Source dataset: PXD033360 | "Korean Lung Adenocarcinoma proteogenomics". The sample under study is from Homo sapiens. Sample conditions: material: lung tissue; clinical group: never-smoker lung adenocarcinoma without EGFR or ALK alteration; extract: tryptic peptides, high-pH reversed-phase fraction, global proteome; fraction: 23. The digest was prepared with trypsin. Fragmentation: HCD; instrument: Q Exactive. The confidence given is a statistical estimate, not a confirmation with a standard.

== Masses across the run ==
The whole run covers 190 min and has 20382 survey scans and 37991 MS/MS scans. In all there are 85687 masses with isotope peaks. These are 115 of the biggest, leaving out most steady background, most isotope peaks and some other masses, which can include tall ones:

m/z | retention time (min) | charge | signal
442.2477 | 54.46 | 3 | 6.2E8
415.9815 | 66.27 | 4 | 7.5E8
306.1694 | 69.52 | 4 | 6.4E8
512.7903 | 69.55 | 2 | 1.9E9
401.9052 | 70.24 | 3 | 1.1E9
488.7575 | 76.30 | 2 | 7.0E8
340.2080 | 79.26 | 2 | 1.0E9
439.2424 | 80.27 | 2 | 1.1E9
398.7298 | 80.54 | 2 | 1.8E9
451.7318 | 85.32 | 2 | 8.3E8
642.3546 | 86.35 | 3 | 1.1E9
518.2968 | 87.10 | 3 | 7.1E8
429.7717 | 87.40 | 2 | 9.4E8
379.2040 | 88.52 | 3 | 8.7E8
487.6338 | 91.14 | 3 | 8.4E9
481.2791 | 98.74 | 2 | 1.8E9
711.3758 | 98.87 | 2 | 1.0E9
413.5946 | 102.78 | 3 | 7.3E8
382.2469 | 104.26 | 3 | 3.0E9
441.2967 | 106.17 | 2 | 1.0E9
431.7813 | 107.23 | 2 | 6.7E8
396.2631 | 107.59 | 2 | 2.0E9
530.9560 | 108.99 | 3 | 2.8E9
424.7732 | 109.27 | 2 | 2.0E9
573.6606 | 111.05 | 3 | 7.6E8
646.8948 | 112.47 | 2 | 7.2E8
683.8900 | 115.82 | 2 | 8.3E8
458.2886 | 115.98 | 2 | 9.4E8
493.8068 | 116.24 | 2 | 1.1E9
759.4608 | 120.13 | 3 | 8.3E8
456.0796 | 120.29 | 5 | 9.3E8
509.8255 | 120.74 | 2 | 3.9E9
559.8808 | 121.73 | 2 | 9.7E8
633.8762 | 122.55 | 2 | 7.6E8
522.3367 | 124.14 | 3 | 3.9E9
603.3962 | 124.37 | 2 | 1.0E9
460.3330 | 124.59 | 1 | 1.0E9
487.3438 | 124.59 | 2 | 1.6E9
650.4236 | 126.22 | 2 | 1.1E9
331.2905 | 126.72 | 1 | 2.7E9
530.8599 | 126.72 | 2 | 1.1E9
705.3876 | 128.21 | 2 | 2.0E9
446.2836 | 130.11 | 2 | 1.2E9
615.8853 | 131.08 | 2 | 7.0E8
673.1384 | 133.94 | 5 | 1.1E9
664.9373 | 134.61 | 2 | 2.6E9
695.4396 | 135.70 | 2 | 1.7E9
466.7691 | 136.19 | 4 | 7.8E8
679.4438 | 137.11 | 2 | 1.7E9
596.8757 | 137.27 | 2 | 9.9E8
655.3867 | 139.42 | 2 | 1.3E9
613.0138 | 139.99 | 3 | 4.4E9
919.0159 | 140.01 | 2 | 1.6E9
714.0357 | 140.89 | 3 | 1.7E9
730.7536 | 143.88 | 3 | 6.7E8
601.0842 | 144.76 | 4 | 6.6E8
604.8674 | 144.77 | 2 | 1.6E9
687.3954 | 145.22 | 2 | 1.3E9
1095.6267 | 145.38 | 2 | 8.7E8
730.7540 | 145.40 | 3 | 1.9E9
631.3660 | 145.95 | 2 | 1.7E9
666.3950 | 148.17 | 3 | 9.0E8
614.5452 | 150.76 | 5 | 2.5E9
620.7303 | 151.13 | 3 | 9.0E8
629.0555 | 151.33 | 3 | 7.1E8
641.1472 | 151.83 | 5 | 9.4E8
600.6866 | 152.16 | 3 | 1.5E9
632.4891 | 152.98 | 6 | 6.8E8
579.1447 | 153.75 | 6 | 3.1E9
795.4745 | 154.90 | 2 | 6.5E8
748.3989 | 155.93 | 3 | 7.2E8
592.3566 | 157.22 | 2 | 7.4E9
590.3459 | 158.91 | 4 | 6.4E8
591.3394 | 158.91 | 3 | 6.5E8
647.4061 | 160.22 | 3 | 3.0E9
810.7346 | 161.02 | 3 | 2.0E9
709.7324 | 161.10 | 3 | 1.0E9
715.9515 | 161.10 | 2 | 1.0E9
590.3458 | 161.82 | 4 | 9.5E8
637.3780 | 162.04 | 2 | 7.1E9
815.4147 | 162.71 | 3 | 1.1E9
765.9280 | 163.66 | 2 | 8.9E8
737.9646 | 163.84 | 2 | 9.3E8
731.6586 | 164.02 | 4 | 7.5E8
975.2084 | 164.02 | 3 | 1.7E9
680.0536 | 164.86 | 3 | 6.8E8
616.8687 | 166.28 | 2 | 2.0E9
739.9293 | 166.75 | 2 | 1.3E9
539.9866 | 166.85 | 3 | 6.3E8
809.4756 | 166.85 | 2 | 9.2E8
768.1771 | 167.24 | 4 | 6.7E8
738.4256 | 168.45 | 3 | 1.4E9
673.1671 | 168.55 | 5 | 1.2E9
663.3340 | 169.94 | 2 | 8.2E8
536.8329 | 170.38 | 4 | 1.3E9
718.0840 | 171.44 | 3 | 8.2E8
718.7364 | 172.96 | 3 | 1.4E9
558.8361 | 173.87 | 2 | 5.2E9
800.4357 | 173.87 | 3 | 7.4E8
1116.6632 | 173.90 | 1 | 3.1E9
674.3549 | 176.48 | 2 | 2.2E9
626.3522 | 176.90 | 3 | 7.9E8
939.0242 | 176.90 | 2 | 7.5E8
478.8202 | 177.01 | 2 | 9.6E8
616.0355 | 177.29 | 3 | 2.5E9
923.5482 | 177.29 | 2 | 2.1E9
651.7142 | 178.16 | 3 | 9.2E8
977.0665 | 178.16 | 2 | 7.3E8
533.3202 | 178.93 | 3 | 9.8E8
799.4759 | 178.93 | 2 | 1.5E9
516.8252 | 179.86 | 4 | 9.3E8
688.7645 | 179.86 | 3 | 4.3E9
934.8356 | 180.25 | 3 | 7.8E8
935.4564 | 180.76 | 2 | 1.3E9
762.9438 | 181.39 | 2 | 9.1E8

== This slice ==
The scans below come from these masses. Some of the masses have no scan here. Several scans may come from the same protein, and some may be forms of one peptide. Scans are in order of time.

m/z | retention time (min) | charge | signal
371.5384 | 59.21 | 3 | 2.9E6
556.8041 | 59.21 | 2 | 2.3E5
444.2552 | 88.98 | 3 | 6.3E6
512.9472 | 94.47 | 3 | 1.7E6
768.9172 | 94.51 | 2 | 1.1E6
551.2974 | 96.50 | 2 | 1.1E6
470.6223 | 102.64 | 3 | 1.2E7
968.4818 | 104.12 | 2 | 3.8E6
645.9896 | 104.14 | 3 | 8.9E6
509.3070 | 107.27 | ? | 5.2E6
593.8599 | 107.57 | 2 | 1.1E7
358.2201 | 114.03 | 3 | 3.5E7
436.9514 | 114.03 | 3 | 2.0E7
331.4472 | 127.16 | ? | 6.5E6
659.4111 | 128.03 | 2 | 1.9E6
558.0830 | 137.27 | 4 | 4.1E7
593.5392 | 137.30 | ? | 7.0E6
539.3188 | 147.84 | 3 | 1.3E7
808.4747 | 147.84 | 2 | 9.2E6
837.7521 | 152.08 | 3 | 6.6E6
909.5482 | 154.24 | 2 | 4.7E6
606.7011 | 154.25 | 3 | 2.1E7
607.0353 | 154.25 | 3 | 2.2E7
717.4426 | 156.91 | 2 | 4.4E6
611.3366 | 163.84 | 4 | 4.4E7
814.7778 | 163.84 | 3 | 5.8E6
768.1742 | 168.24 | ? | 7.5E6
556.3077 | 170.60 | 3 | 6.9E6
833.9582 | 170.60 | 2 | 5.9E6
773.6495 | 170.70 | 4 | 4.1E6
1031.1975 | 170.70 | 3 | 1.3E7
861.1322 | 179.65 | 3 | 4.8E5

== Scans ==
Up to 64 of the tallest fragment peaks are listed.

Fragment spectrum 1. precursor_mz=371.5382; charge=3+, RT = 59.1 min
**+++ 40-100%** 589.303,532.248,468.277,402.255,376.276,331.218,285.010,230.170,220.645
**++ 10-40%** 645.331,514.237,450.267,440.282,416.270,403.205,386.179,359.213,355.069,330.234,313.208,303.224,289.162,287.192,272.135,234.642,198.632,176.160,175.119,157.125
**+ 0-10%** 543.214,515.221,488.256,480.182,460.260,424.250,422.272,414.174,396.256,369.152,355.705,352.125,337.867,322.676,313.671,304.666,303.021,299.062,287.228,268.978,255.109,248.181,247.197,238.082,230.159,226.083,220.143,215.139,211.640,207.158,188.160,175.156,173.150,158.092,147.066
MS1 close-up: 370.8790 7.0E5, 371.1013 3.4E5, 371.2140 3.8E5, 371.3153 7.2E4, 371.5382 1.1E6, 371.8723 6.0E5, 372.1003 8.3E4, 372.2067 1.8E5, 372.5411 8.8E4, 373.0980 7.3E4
Ion assignments: 175.119 y1 +R, 289.162 y2 +N, 403.205 y3 +N, 532.248 y4 +E, 645.331 y5 +L, 331.218 b1 +(tmt)-T, 468.277 b2 +H, 234.642 b2(2+), 355.705 b4(2+) +LE, 158.092 y1-17, 272.135 y2-17, 386.179 y3-17, 514.237 y4-18, 515.221 y4-17, 450.267 b2-18, 303.224 a1, 440.282 a2, 230.170 tag ion
Proposed peptide: (tmt)-THLENNR
Probability correct: 0.99

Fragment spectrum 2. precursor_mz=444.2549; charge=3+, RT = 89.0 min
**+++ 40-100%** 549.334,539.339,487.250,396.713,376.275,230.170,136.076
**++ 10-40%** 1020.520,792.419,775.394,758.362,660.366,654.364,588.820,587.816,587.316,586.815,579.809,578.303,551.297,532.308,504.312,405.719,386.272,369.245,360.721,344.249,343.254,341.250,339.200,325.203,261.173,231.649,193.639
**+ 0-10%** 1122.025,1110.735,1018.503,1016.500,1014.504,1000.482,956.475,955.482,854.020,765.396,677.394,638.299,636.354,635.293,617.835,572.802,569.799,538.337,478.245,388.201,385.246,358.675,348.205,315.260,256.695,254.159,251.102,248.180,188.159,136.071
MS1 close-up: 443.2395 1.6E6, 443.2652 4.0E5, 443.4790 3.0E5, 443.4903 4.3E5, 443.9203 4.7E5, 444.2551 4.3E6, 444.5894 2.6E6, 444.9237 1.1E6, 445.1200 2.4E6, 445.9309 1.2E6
Ion assignments: 376.275 y1 +K(tmt), 539.339 y2 +Y, 654.364 y3 +D, 386.272 b1 +(tmt)-R, 193.639 b1(2+), 677.394 b4 +GSF, 339.200 b4(2+), 792.419 b5 +D, 396.713 b5(2+), 955.482 b6 +Y, 478.245 b6(2+), 636.354 y3-18, 660.366 b4-17, 775.394 b5-17, 388.201 b5-17(2+), 136.076 immonium Y, 230.170 tag ion
Proposed peptide: (tmt)-RGSFDYK(tmt)
Probability correct: 0.90

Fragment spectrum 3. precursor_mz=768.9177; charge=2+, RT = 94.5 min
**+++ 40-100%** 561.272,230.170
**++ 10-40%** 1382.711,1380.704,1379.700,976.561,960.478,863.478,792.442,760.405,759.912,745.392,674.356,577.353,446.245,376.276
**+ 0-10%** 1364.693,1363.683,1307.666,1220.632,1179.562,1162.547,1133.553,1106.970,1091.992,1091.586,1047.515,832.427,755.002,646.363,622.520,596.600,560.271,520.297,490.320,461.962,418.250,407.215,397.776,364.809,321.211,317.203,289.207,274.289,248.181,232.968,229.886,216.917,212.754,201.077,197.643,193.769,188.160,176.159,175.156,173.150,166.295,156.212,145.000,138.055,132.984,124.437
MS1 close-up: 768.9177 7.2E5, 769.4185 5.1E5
Ion assignments: 376.276 y1 +K(tmt), 490.320 y2 +N, 577.353 y3 +S, 792.442 y5 +SQ, 863.478 y6 +A, 976.561 y7 +I, 1091.586 y8 +D, 1220.632 y9 +E, 317.203 b1 +(tmt)-S, 446.245 b2 +E, 561.272 b3 +D, 674.356 b4 +I, 745.392 b5 +A, 832.427 b6 +S, 960.478 b7 +Q, 1047.515 b8 +S, 289.207 a1, 418.250 a2, 646.363 a4, 759.912 precursor-18(2+), 760.405 precursor-17(2+), 230.170 tag ion
Proposed peptide: (tmt)-SEDIASQSNK(tmt)
Probability correct: 0.99

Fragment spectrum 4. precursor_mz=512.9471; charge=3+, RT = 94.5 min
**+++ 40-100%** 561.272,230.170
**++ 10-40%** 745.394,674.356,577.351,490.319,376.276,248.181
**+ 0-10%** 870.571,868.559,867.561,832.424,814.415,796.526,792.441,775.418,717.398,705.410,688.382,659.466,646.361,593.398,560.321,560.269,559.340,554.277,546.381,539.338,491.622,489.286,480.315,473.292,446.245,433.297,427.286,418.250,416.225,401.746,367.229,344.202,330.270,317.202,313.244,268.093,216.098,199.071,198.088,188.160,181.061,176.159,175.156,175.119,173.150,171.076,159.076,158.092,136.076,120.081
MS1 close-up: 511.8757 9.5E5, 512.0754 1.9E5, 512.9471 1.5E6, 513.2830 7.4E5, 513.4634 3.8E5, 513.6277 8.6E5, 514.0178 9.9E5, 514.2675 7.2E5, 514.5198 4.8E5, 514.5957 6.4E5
The same neutral mass as scan 3, at another charge and at about the same time. Shared peaks include scan 3's b3, b4, b5, b6, y1, y2, y3 and y5.
Ion assignments: 376.276 y1 +K(tmt), 490.319 y2 +N, 577.351 y3 +S, 705.410 y4 +Q, 792.441 y5 +S, 317.202 b1 +(tmt)-S, 446.245 b2 +E, 561.272 b3 +D, 674.356 b4 +I, 745.394 b5 +A, 832.424 b6 +S, 473.292 y2-17, 559.340 y3-18, 560.321 y3-17, 688.382 y4-17, 344.202 y4-18(2+), 775.418 y5-17, 814.415 b6-18, 418.250 a2, 646.361 a4, 717.398 a5, 159.076 int AS, 198.088 int SQ-18, 216.098 int SQ, 230.170 tag ion
Proposed peptide: (tmt)-SEDIASQSNK(tmt)
Probability correct: 0.99

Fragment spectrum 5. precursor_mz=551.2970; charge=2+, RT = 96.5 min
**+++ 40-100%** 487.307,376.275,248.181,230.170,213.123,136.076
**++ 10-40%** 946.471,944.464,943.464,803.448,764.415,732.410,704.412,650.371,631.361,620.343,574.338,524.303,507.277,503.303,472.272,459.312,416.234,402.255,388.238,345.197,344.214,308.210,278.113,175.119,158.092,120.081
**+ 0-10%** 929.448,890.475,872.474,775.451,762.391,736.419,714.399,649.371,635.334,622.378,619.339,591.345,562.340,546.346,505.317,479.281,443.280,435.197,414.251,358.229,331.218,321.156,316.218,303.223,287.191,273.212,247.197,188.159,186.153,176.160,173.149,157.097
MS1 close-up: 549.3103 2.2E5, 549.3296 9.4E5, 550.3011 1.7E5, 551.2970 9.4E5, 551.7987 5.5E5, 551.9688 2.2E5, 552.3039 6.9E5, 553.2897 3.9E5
Ion assignments: 175.119 y1 +R, 287.191 b1 +(tmt)-G, 388.238 b2 +T, 487.307 b3 +V, 650.371 b4 +Y, 764.415 b5 +N, 158.092 y1-17, 321.156 y2-17, 435.197 y3-17, 459.312 a3, 622.378 a4, 736.419 a5, 136.076 immonium Y, 230.170 tag ion
Proposed peptide: (tmt)-GTVYNYR
Probability correct: 0.98

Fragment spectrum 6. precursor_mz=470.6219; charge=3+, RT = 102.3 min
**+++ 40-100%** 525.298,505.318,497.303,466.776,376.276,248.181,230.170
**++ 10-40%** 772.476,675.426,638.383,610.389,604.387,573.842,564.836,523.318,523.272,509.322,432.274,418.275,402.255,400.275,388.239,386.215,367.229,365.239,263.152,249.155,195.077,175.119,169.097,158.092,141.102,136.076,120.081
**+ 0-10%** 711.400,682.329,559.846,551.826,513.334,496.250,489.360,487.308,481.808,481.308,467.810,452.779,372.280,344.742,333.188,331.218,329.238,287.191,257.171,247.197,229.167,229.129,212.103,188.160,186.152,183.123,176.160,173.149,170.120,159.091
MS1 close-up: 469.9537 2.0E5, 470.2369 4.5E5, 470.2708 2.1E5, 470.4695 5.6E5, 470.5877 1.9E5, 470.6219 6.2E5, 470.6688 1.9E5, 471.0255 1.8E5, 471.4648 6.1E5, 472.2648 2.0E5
Ion assignments: 376.276 y1 +K(tmt), 505.318 y2 +E, 604.387 y3 +V, 675.426 y4 +A, 772.476 y5 +P, 331.218 b1 +(tmt)-T, 388.239 b2 +G, 525.298 b3 +H, 263.152 b3(2+), 638.383 b4 +L, 487.308 y2-18, 497.303 a3, 610.389 a4, 230.170 tag ion
Proposed peptide: (tmt)-TGHLPAVEK(tmt)
Probability correct: 0.99

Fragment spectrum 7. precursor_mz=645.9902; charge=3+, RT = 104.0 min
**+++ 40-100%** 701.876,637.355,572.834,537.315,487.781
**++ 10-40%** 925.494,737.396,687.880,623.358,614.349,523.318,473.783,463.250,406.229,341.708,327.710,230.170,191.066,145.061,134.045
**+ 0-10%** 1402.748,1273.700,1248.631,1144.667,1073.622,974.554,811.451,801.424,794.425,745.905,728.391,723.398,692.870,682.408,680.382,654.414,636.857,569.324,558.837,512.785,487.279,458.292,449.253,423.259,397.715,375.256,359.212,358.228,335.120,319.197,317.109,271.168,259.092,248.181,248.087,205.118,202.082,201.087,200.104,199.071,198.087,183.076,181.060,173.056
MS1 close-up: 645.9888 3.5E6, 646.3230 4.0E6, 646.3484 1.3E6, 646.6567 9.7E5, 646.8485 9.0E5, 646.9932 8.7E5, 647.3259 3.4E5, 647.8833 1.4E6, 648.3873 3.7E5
Ion assignments: 134.045 y1 +D, 191.066 y2 +G, 248.087 y3 +G, 335.120 y4 +S, 359.212 b1 +(tmt)-E, 423.259 b3(2+) +K(tmt)E, 974.554 b4 +E, 487.781 b4(2+), 1073.622 b5 +V, 537.315 b5(2+), 1144.667 b6 +A, 572.834 b6(2+), 1273.700 b7 +E, 637.355 b7(2+), 1402.748 b8 +E, 701.876 b8(2+), 737.396 b9(2+) +A, 801.424 b10(2+) +Q, 173.056 y2-18, 317.109 y4-18, 692.870 b8-18(2+), 728.391 b9-18(2+), 145.061 int SG, 183.076 int AE-18, 200.104 int AQ, 201.087 int AE, 202.082 int SGG, 259.092 int EE, 230.170 tag ion
Proposed peptide: (tmt)-EK(tmt)EEVAEEAQSGGD
Probability correct: 0.99

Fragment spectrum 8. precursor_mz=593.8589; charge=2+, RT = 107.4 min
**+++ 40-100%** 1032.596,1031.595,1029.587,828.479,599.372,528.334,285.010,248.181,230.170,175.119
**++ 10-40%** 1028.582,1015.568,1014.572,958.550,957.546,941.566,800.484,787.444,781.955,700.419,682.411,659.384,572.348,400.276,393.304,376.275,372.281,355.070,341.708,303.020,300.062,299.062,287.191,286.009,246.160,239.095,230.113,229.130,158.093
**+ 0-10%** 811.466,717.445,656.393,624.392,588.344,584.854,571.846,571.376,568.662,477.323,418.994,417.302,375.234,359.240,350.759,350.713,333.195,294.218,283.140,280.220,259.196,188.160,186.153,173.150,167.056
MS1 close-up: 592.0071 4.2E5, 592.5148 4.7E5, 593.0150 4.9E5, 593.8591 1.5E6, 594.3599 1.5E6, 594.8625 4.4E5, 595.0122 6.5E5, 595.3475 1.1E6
Ion assignments: 175.119 y1 +R, 359.240 y3 +LA, 588.344 y5 +TQ, 659.384 y6 +A, 787.444 y7 +Q, 287.191 b1 +(tmt)-G, 400.276 b2 +L, 528.334 b3 +Q, 599.372 b4 +A, 700.419 b5 +T, 828.479 b6 +Q, 941.566 b7 +L, 158.093 y1-17, 229.130 y2-17, 682.411 b5-18, 259.196 a1, 372.281 a2, 571.376 a4, 800.484 a6, 584.854 precursor-18(2+), 230.170 tag ion
Proposed peptide: (tmt)-GLQATQLAR
Probability correct: 0.99

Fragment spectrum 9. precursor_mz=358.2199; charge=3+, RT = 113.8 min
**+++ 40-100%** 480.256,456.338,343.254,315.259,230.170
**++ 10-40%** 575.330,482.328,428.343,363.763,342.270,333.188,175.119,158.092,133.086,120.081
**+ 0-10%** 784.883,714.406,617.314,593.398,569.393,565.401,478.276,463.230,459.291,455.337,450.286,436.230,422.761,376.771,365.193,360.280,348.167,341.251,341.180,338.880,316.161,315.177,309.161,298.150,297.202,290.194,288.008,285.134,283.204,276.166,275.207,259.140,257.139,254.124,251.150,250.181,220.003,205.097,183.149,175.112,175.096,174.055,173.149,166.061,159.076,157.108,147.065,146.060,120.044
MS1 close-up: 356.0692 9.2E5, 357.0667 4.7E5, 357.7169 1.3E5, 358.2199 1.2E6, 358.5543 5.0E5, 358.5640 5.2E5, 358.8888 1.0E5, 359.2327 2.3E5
Ion assignments: 175.119 y1 +R, 276.166 y2 +T, 333.188 y3 +G, 480.256 y4 +F, 617.314 y5 +H, 309.161 y5(2+), 343.254 b1 +(tmt)-I, 456.338 b2 +I, 593.398 b3 +H, 297.202 b3(2+), 157.108 y1-18, 158.092 y1-17, 259.140 y2-17, 315.177 y3-18, 316.161 y3-17, 463.230 y4-17, 315.259 a1, 428.343 a2, 565.401 a3, 159.076 int GT, 205.097 int FG, 251.150 int IH, 257.139 int HF-28, 285.134 int HF, 120.081 immonium F, 230.170 tag ion
Proposed peptide: (tmt)-IIHFGTR
Probability correct: 0.98

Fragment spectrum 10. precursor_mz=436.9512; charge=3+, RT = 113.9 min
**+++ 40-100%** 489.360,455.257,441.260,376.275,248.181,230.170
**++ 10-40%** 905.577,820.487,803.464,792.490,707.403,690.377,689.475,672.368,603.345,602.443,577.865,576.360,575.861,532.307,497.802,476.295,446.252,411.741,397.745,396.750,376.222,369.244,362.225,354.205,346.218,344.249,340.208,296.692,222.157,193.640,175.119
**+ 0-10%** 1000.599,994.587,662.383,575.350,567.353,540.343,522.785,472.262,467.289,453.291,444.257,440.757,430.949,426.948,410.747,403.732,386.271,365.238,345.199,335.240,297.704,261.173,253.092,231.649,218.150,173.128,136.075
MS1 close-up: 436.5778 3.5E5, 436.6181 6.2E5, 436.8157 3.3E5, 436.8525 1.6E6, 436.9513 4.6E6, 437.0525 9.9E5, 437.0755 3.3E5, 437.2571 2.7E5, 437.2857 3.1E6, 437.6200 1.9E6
Ion assignments: 376.275 y1 +K(tmt), 489.360 y2 +L, 602.443 y3 +L, 689.475 y4 +S, 386.271 b1 +(tmt)-R, 193.640 b1(2+), 707.403 b4 +YAS, 354.205 b4(2+), 820.487 b5 +L, 410.747 b5(2+), 467.289 b6(2+) +L, 453.291 y6-18(2+), 532.307 b2-17, 603.345 b3-17, 690.377 b4-17, 345.199 b4-18(2+), 803.464 b5-17, 792.490 a5, 430.949 precursor-18(3+), 136.075 immonium Y, 230.170 tag ion
Proposed peptide: (tmt)-RYASLLK(tmt)
Probability correct: 0.99

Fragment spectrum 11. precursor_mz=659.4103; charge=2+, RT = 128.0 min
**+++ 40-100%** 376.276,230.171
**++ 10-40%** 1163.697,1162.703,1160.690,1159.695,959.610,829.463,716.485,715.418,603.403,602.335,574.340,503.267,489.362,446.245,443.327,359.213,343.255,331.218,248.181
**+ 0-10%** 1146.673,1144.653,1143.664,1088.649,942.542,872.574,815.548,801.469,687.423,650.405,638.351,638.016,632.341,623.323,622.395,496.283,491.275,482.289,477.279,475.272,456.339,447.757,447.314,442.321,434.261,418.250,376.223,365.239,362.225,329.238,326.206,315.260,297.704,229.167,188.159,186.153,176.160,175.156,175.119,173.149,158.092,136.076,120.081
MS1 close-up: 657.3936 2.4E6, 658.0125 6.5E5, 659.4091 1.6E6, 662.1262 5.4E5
Ion assignments: 376.276 y1 +K(tmt), 489.362 y2 +L, 603.403 y3 +N, 716.485 y4 +I, 815.548 y5 +V, 872.574 y6 +G, 959.610 y7 +S, 359.213 b1 +(tmt)-E, 446.245 b2 +S, 503.267 b3 +G, 602.335 b4 +V, 715.418 b5 +I, 829.463 b6 +N, 942.542 b7 +L, 331.218 a1, 418.250 a2, 475.272 a3, 574.340 a4, 687.423 a5, 801.469 a6, 650.405 precursor-18(2+), 230.171 tag ion
Proposed peptide: (tmt)-ESGVINLK(tmt)
Probability correct: 0.99

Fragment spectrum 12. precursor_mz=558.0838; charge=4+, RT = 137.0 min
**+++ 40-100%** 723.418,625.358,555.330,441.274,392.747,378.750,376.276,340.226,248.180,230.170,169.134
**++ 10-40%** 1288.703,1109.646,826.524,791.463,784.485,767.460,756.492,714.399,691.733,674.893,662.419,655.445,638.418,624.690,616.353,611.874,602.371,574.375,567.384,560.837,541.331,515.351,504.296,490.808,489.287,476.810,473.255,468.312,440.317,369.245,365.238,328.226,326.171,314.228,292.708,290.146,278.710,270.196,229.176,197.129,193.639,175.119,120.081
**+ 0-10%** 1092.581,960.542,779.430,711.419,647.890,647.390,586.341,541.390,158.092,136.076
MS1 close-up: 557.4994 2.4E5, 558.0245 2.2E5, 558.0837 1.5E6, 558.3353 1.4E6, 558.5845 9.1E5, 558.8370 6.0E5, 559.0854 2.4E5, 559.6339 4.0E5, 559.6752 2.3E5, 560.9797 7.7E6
Ion assignments: 376.276 y1 +K(tmt), 340.226 y3(2+) +FR, 504.296 y6(2+) +AQE, 560.837 y7(2+) +L, 625.358 y8(2+) +E, 674.893 y9(2+) +V, 723.418 y10(2+) +P, 193.639 b1(2+) +(tmt)-R, 292.708 b3(2+) +VV, 655.445 b4 +A, 328.226 b4(2+), 784.485 b5 +E, 392.747 b5(2+), 441.274 b6(2+) +P, 490.808 b7(2+) +V, 1109.646 b8 +E, 555.330 b8(2+), 611.874 b9(2+) +L, 647.390 b10(2+) +A, 711.419 b11(2+) +Q, 515.351 y2-17, 662.419 y3-17, 791.463 y4-17, 616.353 y8-18(2+), 779.430 y11-17(2+), 468.312 b2-17, 567.384 b3-17, 638.418 b4-17, 767.460 b5-17, 756.492 a5, 169.134 int PV-28, 197.129 int PV, 326.171 int EPV, 120.081 immonium F, 230.170 tag ion, 647.890 b10(2+) M+1
Proposed peptide: (tmt)-RVVAEPVELAQEFRK(tmt)
Probability correct: 0.99

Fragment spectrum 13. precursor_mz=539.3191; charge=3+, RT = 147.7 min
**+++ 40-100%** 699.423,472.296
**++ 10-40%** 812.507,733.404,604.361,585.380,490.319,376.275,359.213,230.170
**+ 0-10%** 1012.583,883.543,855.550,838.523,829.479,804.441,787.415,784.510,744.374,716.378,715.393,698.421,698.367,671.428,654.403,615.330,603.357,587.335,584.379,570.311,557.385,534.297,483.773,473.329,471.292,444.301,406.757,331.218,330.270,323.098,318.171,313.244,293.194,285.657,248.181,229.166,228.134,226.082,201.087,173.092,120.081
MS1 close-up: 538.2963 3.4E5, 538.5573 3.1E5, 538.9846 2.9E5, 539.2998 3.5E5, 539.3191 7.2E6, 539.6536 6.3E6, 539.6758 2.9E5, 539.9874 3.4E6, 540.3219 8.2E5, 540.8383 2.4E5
Ion assignments: 376.275 y1 +K(tmt), 490.319 y2 +N, 604.361 y3 +N, 733.404 y4 +E, 804.441 y5 +A, 359.213 b1 +(tmt)-E, 472.296 b2 +L, 585.380 b3 +L, 699.423 b4 +N, 812.507 b5 +L, 883.543 b6 +A, 1012.583 b7 +E, 587.335 y3-17, 715.393 y4-18, 716.378 y4-17, 787.415 y5-17, 331.218 a1, 444.301 a2, 557.385 a3, 671.428 a4, 784.510 a5, 855.550 a6, 173.092 int AE-28, 201.087 int AE, 228.134 int LN, 230.170 tag ion
Proposed peptide: (tmt)-ELLNLAENNK(tmt)
Probability correct: 0.99

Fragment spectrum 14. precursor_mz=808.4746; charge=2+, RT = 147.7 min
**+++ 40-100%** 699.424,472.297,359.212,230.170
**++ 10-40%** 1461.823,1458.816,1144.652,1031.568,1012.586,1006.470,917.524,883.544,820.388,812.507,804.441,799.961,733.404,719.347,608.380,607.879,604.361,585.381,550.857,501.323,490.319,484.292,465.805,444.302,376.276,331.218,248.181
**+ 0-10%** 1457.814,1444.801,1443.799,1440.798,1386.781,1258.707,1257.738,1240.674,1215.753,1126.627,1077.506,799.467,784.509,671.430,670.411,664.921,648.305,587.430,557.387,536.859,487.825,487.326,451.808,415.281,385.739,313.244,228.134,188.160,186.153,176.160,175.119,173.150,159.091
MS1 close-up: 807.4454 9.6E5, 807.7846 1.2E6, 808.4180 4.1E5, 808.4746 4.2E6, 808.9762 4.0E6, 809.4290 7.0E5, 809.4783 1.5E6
The same neutral mass as scan 13, in a different charge state and at about the same time. The peaks in common include that scan's b5, b6, b7, y1, y2, y3, y4 and y5.
Ion assignments: 376.276 y1 +K(tmt), 490.319 y2 +N, 604.361 y3 +N, 733.404 y4 +E, 804.441 y5 +A, 917.524 y6 +L, 1031.568 y7 +N, 1144.652 y8 +L, 1257.738 y9 +L, 359.212 b1 +(tmt)-E, 472.297 b2 +L, 585.381 b3 +L, 699.424 b4 +N, 812.507 b5 +L, 883.544 b6 +A, 1012.586 b7 +E, 1126.627 b8 +N, 1240.674 b9 +N, 331.218 a1, 444.302 a2, 557.387 a3, 671.430 a4, 784.509 a5, 799.467 precursor-18(2+), 799.961 precursor-17(2+), 228.134 int LN, 230.170 tag ion
Proposed peptide: (tmt)-ELLNLAENNK(tmt)
Probability correct: 0.99

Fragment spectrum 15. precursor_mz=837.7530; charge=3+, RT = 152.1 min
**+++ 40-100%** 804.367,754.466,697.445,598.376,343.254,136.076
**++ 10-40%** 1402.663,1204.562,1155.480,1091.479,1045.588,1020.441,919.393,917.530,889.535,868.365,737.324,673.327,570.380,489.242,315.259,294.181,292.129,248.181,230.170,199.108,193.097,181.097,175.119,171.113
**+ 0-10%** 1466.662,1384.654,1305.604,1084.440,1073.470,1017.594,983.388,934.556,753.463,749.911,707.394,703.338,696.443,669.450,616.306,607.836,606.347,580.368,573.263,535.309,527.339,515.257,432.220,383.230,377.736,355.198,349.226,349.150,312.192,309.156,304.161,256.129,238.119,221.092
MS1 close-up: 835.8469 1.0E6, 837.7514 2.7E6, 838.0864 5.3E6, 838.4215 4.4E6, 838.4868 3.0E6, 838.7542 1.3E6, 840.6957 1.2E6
Ion assignments: 175.119 y1 +R, 304.161 y2 +E, 432.220 y3 +Q, 737.324 y6 +GTM(ox), 868.365 y7 +M, 983.388 y8 +D, 1084.440 y9 +T, 1155.480 y10 +A, 1466.662 y13 +PTL, 343.254 b1 +(tmt)-I, 527.339 b3 +PS, 598.376 b4 +A, 697.445 b5 +V, 754.466 b6 +G, 917.530 b7 +Y, 1045.588 b8 +Q, 515.257 y4-64, 616.306 y5-64, 673.327 y6-64, 804.367 y7-64, 919.393 y8-64, 1020.441 y9-64, 1091.479 y10-64, 1204.562 y11-64, 1305.604 y12-64, 1402.663 y13-64, 580.368 b4-18, 315.259 a1, 570.380 a4, 669.450 a5, 889.535 a7, 1017.594 a8, 171.113 int AV, 181.097 int PT-18, 193.097 int GY-28, 199.108 int PT, 221.092 int GY, 238.119 int PSA-18, 256.129 int PSA, 292.129 int YQ, 294.181 int PTL-18, 312.192 int PTL, 349.150 int GYQ, 355.198 int PSAV, 383.230 int PTLA, 136.076 immonium Y, 230.170 tag ion
Proposed peptide: (tmt)-IPSAVGYQPTLATDMGTM(ox)QER
Probability correct: 0.95

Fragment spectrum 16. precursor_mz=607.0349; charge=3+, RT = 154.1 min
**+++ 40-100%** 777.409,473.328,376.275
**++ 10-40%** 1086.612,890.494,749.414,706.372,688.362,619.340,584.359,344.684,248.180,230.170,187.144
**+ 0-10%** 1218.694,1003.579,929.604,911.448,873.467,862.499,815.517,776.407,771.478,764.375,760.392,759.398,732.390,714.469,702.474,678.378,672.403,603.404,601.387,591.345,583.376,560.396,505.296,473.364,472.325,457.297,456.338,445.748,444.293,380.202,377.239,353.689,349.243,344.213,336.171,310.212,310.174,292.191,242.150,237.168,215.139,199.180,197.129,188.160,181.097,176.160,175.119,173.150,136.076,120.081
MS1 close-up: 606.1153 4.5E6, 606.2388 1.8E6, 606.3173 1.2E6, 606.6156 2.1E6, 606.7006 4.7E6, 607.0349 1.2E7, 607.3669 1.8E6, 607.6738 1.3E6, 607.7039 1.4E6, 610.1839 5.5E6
Ion assignments: 376.275 y1 +K(tmt), 473.328 y2 +P, 237.168 y2(2+), 601.387 y3 +Q, 714.469 y4 +I, 815.517 y5 +T, 377.239 b1 +(tmt)-F, 505.296 b2 +Q, 619.340 b3 +N, 706.372 b4 +S, 777.409 b5 +A, 890.494 b6 +I, 1003.579 b7 +L, 583.376 y3-18, 584.359 y3-17, 688.362 b4-18, 759.398 b5-18, 873.467 b6-17, 1086.612 b8-18, 349.243 a1, 591.345 a3, 678.378 a4, 749.414 a5, 862.499 a6, 187.144 int LT-28, 197.129 int LT-18, 215.139 int LT, 242.150 int IQ, 120.081 immonium F, 230.170 tag ion
Proposed peptide: (tmt)-FQNSAILTIQPK(tmt) at M+1
Probability correct: 0.99

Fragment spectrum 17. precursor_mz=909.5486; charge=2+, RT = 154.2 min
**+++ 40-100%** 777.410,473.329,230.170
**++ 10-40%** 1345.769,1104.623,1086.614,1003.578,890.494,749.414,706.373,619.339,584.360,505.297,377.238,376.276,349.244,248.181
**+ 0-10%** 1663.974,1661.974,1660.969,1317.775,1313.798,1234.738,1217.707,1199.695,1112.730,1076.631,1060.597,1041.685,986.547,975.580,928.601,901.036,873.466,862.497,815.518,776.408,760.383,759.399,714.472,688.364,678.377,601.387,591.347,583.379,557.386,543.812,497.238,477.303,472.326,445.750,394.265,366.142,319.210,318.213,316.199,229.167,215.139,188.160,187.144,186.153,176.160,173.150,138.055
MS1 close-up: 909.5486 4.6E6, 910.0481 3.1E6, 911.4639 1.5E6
Ion assignments: 376.276 y1 +K(tmt), 473.329 y2 +P, 601.387 y3 +Q, 714.472 y4 +I, 815.518 y5 +T, 928.601 y6 +L, 1041.685 y7 +I, 1112.730 y8 +A, 1313.798 y10 +NS, 377.238 b1 +(tmt)-F, 505.297 b2 +Q, 619.339 b3 +N, 706.373 b4 +S, 777.410 b5 +A, 890.494 b6 +I, 1003.578 b7 +L, 1104.623 b8 +T, 1217.707 b9 +I, 1345.769 b10 +Q, 583.379 y3-18, 584.360 y3-17, 688.364 b4-18, 759.399 b5-18, 760.383 b5-17, 873.466 b6-17, 986.547 b7-17, 1086.614 b8-18, 1199.695 b9-18, 349.244 a1, 477.303 a2, 591.347 a3, 678.377 a4, 749.414 a5, 862.497 a6, 975.580 a7, 1076.631 a8, 1317.775 a10, 901.036 precursor-17(2+), 187.144 int LT-28, 215.139 int LT, 230.170 tag ion
Proposed peptide: (tmt)-FQNSAILTIQPK(tmt)
Probability correct: 0.99

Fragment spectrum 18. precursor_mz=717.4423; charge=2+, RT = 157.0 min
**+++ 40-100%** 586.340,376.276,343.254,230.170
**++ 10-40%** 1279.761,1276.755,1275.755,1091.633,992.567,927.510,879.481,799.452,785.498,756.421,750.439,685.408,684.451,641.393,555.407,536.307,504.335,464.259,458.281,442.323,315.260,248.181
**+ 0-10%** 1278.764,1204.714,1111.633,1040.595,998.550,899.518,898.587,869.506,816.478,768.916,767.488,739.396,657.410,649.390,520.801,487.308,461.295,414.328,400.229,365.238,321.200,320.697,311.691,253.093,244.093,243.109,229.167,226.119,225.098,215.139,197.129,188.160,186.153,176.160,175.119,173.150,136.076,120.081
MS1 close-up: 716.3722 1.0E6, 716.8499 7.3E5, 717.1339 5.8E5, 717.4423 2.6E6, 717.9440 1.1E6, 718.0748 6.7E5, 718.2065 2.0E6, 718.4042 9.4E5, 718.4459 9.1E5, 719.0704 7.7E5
Ion assignments: 376.276 y1 +K(tmt), 536.307 y2 +C(cam), 649.390 y3 +L, 750.439 y4 +T, 879.481 y5 +E, 992.567 y6 +L, 1091.633 y7 +V, 343.254 b1 +(tmt)-L, 442.323 b2 +V, 555.407 b3 +L, 684.451 b4 +E, 785.498 b5 +T, 898.587 b6 +L, 767.488 b5-18, 1040.595 b7-18, 315.260 a1, 414.328 a2, 230.170 tag ion
Proposed peptide: (tmt)-LVLETLC(cam)K(tmt)
Probability correct: 0.99

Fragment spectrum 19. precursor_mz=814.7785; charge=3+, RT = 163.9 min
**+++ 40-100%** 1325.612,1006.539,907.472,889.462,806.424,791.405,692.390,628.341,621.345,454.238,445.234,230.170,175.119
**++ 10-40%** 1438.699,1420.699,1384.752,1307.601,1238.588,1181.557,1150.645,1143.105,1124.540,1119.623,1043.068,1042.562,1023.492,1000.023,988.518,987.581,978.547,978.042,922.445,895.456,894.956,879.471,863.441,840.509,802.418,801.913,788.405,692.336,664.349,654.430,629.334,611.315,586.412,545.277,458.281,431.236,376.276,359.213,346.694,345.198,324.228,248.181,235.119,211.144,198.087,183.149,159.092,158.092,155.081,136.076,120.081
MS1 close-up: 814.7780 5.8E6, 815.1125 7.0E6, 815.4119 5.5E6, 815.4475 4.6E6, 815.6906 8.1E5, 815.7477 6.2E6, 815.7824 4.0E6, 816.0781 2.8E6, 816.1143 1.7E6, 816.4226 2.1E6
Ion assignments: 175.119 y1 +R, 654.430 y6, 840.509 y7 +W, 987.581 y8 +F, 1150.645 y9 +Y, 1384.752 y11 +PH, 978.042 y16(2+), 1042.562 y17(2+) +E, 359.213 b1 +(tmt)-E, 545.277 b3 +EG, 801.913 b11(2+), 894.956 b12(2+) +W, 1000.023 b14(2+) +PL, 158.092 y1-17, 324.228 int PLL, 120.081 immonium F, 136.076 immonium Y, 159.092 immonium W, 230.170 tag ion, 802.418 b11(2+) M+1, 895.456 b12(2+) M+1, 978.547 y16(2+) M+1, 1043.068 y17(2+) M+1
Proposed peptide: (tmt)-EEGFPIRPHYFWPLLVGR
Probability correct: 0.99
Likely co-fragmented peptide: (tmt)-DLYANTVLSGGTTMYPGIADR [z=3] - 458.281 b2, 621.345 b3, 628.341 y6, 791.405 y7, 806.424 b5, 907.472 b6, 922.445 y8, 1006.539 b7, 1023.492 y9, 1119.623 b8, 1124.540 y10, 1181.557 y11, 1238.588 y12, 1325.612 y13, 1438.699 y14

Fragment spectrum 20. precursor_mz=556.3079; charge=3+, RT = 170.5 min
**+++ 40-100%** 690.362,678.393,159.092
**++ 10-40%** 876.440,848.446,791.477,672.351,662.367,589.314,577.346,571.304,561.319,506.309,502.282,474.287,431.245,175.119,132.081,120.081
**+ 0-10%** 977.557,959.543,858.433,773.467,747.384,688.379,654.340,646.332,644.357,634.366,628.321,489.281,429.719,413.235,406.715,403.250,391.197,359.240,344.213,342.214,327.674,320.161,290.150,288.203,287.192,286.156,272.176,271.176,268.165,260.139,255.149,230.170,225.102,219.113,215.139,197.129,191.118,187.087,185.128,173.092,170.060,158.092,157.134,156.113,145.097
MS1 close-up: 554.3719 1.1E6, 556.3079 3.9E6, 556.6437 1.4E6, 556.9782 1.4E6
Ion assignments: 175.119 y1 +R, 288.203 y2 +L, 359.240 y3 +A, 506.309 y4 +F, 577.346 y5 +A, 678.393 y6 +T, 791.477 y7 +L, 977.557 y8 +W, 489.281 y8(2+), 287.192 b1 +(tmt)-G, 344.213 b2 +G, 431.245 b3 +S, 502.282 b4 +A, 589.314 b5 +S, 690.362 b6 +T, 876.440 b7 +W, 158.092 y1-17, 271.176 y2-17, 342.214 y3-17, 773.467 y7-18, 959.543 y8-18, 413.235 b3-18, 571.304 b5-18, 672.351 b6-18, 858.433 b7-18, 403.250 a3, 474.287 a4, 561.319 a5, 662.367 a6, 848.446 a7, 145.097 int TA-28, 157.134 int AL-28, 173.092 int TA, 185.128 int AL, 191.118 int AF-28, 197.129 int LT-18, 215.139 int LT, 219.113 int AF, 290.150 int AFA, 320.161 int TAF, 391.197 int TAFA, 120.081 immonium F, 159.092 immonium W, 230.170 tag ion
Proposed peptide: (tmt)-GGSASTWLTAFALR
Probability correct: 0.99

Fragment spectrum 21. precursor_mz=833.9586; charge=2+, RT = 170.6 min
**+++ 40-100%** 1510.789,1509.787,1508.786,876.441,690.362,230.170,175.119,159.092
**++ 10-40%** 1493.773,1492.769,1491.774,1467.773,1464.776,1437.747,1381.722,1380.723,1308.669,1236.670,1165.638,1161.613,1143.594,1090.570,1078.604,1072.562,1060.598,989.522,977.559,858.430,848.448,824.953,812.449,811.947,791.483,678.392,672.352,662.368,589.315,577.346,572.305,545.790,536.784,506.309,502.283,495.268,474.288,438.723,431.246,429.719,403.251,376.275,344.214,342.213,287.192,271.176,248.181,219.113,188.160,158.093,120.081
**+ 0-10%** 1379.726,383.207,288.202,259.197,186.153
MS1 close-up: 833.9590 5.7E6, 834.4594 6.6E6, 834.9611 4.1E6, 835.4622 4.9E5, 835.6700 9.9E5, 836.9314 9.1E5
The same neutral mass as scan 20, at another charge and at about the same time. Shared peaks include scan 20's b7, y1, y2, y4, y5, y6, y7 and y8.
Ion assignments: 175.119 y1 +R, 288.202 y2 +L, 506.309 y4 +FA, 577.346 y5 +A, 678.392 y6 +T, 791.483 y7 +L, 977.559 y8 +W, 1078.604 y9 +T, 1165.638 y10 +S, 1236.670 y11 +A, 1380.723 y13 +GS, 287.192 b1 +(tmt)-G, 344.214 b2 +G, 431.246 b3 +S, 502.283 b4 +A, 589.315 b5 +S, 690.362 b6 +T, 876.441 b7 +W, 989.522 b8 +L, 1090.570 b9 +T, 1161.613 b10 +A, 1308.669 b11 +F, 1379.726 b12 +A, 158.093 y1-17, 271.176 y2-17, 342.213 y3-17, 1060.598 y9-18, 672.352 b6-18, 858.430 b7-18, 1072.562 b9-18, 1143.594 b10-18, 259.197 a1, 403.251 a3, 474.288 a4, 662.368 a6, 848.448 a7, 824.953 precursor-18(2+), 219.113 int AF, 120.081 immonium F, 159.092 immonium W, 230.170 tag ion, 1381.722 y13 M+1
Proposed peptide: (tmt)-GGSASTWLTAFALR
Probability correct: 0.99

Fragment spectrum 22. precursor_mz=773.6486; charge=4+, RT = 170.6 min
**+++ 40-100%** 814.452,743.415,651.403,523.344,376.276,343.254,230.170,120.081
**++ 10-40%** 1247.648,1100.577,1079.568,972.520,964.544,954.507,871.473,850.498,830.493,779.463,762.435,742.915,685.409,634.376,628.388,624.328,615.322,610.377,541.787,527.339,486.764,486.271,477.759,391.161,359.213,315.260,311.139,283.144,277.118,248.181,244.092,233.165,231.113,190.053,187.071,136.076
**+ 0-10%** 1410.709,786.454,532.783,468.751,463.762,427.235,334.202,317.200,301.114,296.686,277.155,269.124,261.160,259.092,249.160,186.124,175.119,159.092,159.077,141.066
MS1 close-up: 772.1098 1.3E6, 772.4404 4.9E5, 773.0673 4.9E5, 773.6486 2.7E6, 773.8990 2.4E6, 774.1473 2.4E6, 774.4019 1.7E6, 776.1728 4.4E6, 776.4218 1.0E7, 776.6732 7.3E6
Ion assignments: 376.276 y1 +K(tmt), 523.344 y2 +F, 651.403 y3 +Q, 779.463 y4 +Q, 850.498 y5 +A, 964.544 y6 +N, 1079.568 y7 +D, 343.254 b1 +(tmt)-L, 527.339 b3 +PS, 628.388 b4 +T, 685.409 b5 +G, 814.452 b6 +E, 871.473 b7 +G, 972.520 b8 +T, 1100.577 b9 +Q, 1247.648 b10 +F, 1410.709 b11 +Y, 634.376 y3-17, 762.435 y4-17, 610.377 b4-18, 954.507 b8-18, 315.260 a1, 786.454 a6, 141.066 int TG-18, 159.077 int TG, 187.071 int GE, 233.165 int LF-28, 244.092 int EN, 249.160 int YL-28, 261.160 int LF, 277.118 int FE, 277.155 int YL, 283.144 int FY-28, 301.114 int DNA, 311.139 int FY, 391.161 int FEN, 120.081 immonium F, 136.076 immonium Y, 230.170 tag ion
Proposed peptide: (tmt)-LPSTGEGTQFYLFENVDNAQQFK(tmt)
Probability correct: 0.99

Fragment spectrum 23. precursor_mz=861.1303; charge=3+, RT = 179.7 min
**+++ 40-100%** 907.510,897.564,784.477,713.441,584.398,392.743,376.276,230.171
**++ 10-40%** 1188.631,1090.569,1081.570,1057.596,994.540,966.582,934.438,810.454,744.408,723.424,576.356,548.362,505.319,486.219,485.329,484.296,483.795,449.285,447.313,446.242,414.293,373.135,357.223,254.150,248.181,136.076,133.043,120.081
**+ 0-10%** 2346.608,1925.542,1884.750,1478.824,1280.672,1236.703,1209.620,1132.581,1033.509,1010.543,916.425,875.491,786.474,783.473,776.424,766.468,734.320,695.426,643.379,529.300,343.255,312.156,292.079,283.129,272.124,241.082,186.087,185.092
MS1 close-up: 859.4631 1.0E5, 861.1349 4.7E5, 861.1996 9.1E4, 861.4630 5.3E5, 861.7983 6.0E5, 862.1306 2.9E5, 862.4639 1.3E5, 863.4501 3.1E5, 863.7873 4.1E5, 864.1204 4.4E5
Ion assignments: 376.276 y1 +K(tmt), 505.319 y2 +E, 576.356 y3 +A, 723.424 y4 +F, 810.454 y5 +S, 907.510 y6 +P, 994.540 y7 +S, 1081.570 y8 +S, 1280.672 y10 +AQ, 343.255 b1 +(tmt)-I, 414.293 b2 +A, 485.329 b3 +A, 584.398 b4 +V, 713.441 b5 +E, 784.477 b6 +A, 897.564 b7 +L, 1057.596 b8 +C(cam), 1188.631 b9 +M, 695.426 b5-18, 766.468 b6-18, 185.092 int SP, 272.124 int SSP, 292.079 int C(cam)M, 120.081 immonium F, 133.043 immonium C(cam), 230.171 tag ion
Proposed peptide: (tmt)-IAAVEALC(cam)MLAQSSPSFAEK(tmt)
Probability correct: 0.99

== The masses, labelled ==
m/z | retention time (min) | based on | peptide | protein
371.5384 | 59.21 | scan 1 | (tmt)-THLENNR | PSMD2
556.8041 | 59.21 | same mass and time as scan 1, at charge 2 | (tmt)-THLENNR | PSMD2
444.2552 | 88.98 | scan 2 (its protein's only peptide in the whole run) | (tmt)-RGSFDYK(tmt) | PGBD2 (rests on one peptide)
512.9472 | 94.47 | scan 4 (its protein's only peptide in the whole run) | (tmt)-SEDIASQSNK(tmt) | ZC3H7A (rests on one peptide)
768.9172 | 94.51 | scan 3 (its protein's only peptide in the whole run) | (tmt)-SEDIASQSNK(tmt) | ZC3H7A (rests on one peptide)
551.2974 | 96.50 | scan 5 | (tmt)-GTVYNYR | C5
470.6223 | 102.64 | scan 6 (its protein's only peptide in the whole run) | (tmt)-TGHLPAVEK(tmt) | ANKS1A (rests on one peptide)
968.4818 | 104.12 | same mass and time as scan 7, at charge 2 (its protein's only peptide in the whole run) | (tmt)-EK(tmt)EEVAEEAQSGGD | SNCG (rests on one peptide)
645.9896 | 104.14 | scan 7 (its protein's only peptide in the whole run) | (tmt)-EK(tmt)EEVAEEAQSGGD | SNCG (rests on one peptide)
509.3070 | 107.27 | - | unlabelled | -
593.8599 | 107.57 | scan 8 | (tmt)-GLQATQLAR | TSTD1
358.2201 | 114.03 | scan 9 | (tmt)-IIHFGTR | C5
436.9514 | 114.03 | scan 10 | (tmt)-RYASLLK(tmt) | LRPPRC
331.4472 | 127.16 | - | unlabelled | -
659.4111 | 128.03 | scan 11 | (tmt)-ESGVINLK(tmt) | ATP5F1B
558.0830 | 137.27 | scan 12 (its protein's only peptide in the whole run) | (tmt)-RVVAEPVELAQEFRK(tmt) | NDUFS3 (rests on one peptide)
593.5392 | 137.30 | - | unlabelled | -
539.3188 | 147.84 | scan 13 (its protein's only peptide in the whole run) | (tmt)-ELLNLAENNK(tmt) | TATDN1 (rests on one peptide)
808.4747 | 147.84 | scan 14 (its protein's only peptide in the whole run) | (tmt)-ELLNLAENNK(tmt) | TATDN1 (rests on one peptide)
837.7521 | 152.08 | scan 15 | (tmt)-IPSAVGYQPTLATDMGTM(ox)QER | ATP5F1B
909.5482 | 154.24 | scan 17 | (tmt)-FQNSAILTIQPK(tmt) | C5
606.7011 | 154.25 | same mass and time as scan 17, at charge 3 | (tmt)-FQNSAILTIQPK(tmt) | C5
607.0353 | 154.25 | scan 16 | (tmt)-FQNSAILTIQPK(tmt) at M+1 | C5
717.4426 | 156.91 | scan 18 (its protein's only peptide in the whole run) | (tmt)-LVLETLC(cam)K(tmt) | ARID1B (rests on one peptide)
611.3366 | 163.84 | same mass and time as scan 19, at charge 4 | (tmt)-EEGFPIRPHYFWPLLVGR | LRPPRC
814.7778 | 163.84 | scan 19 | (tmt)-EEGFPIRPHYFWPLLVGR | LRPPRC
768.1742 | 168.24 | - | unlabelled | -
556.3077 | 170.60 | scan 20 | (tmt)-GGSASTWLTAFALR | C5
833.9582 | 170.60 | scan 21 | (tmt)-GGSASTWLTAFALR | C5
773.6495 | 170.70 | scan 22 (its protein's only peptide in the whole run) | (tmt)-LPSTGEGTQFYLFENVDNAQQFK(tmt) | HMOX2 (rests on one peptide)
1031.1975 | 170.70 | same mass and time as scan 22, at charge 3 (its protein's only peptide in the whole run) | (tmt)-LPSTGEGTQFYLFENVDNAQQFK(tmt) | HMOX2 (rests on one peptide)
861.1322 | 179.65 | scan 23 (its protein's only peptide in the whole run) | (tmt)-IAAVEALC(cam)MLAQSSPSFAEK(tmt) | INTS4 (rests on one peptide)

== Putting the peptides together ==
- Scans 5, 9, 16, 17, 20 and 21: 4 peptides of Complement C5 (C5, P01031). These scans cover residues 79-90, 509-515, 843-849 and 1071-1084 of its 1676 residues.
- Scans 10 and 19: 2 peptides of Leucine-rich PPR motif-containing protein, mitochondrial (LRPPRC, P42704). These scans cover residues 432-449 and 1358-1364 of its 1394 residues.
- Scans 11 and 15: 2 peptides of ATP synthase F(1) complex subunit beta, mitochondrial (ATP5F1B, P06576). These scans cover residues 252-259 and 325-345 of its 529 residues.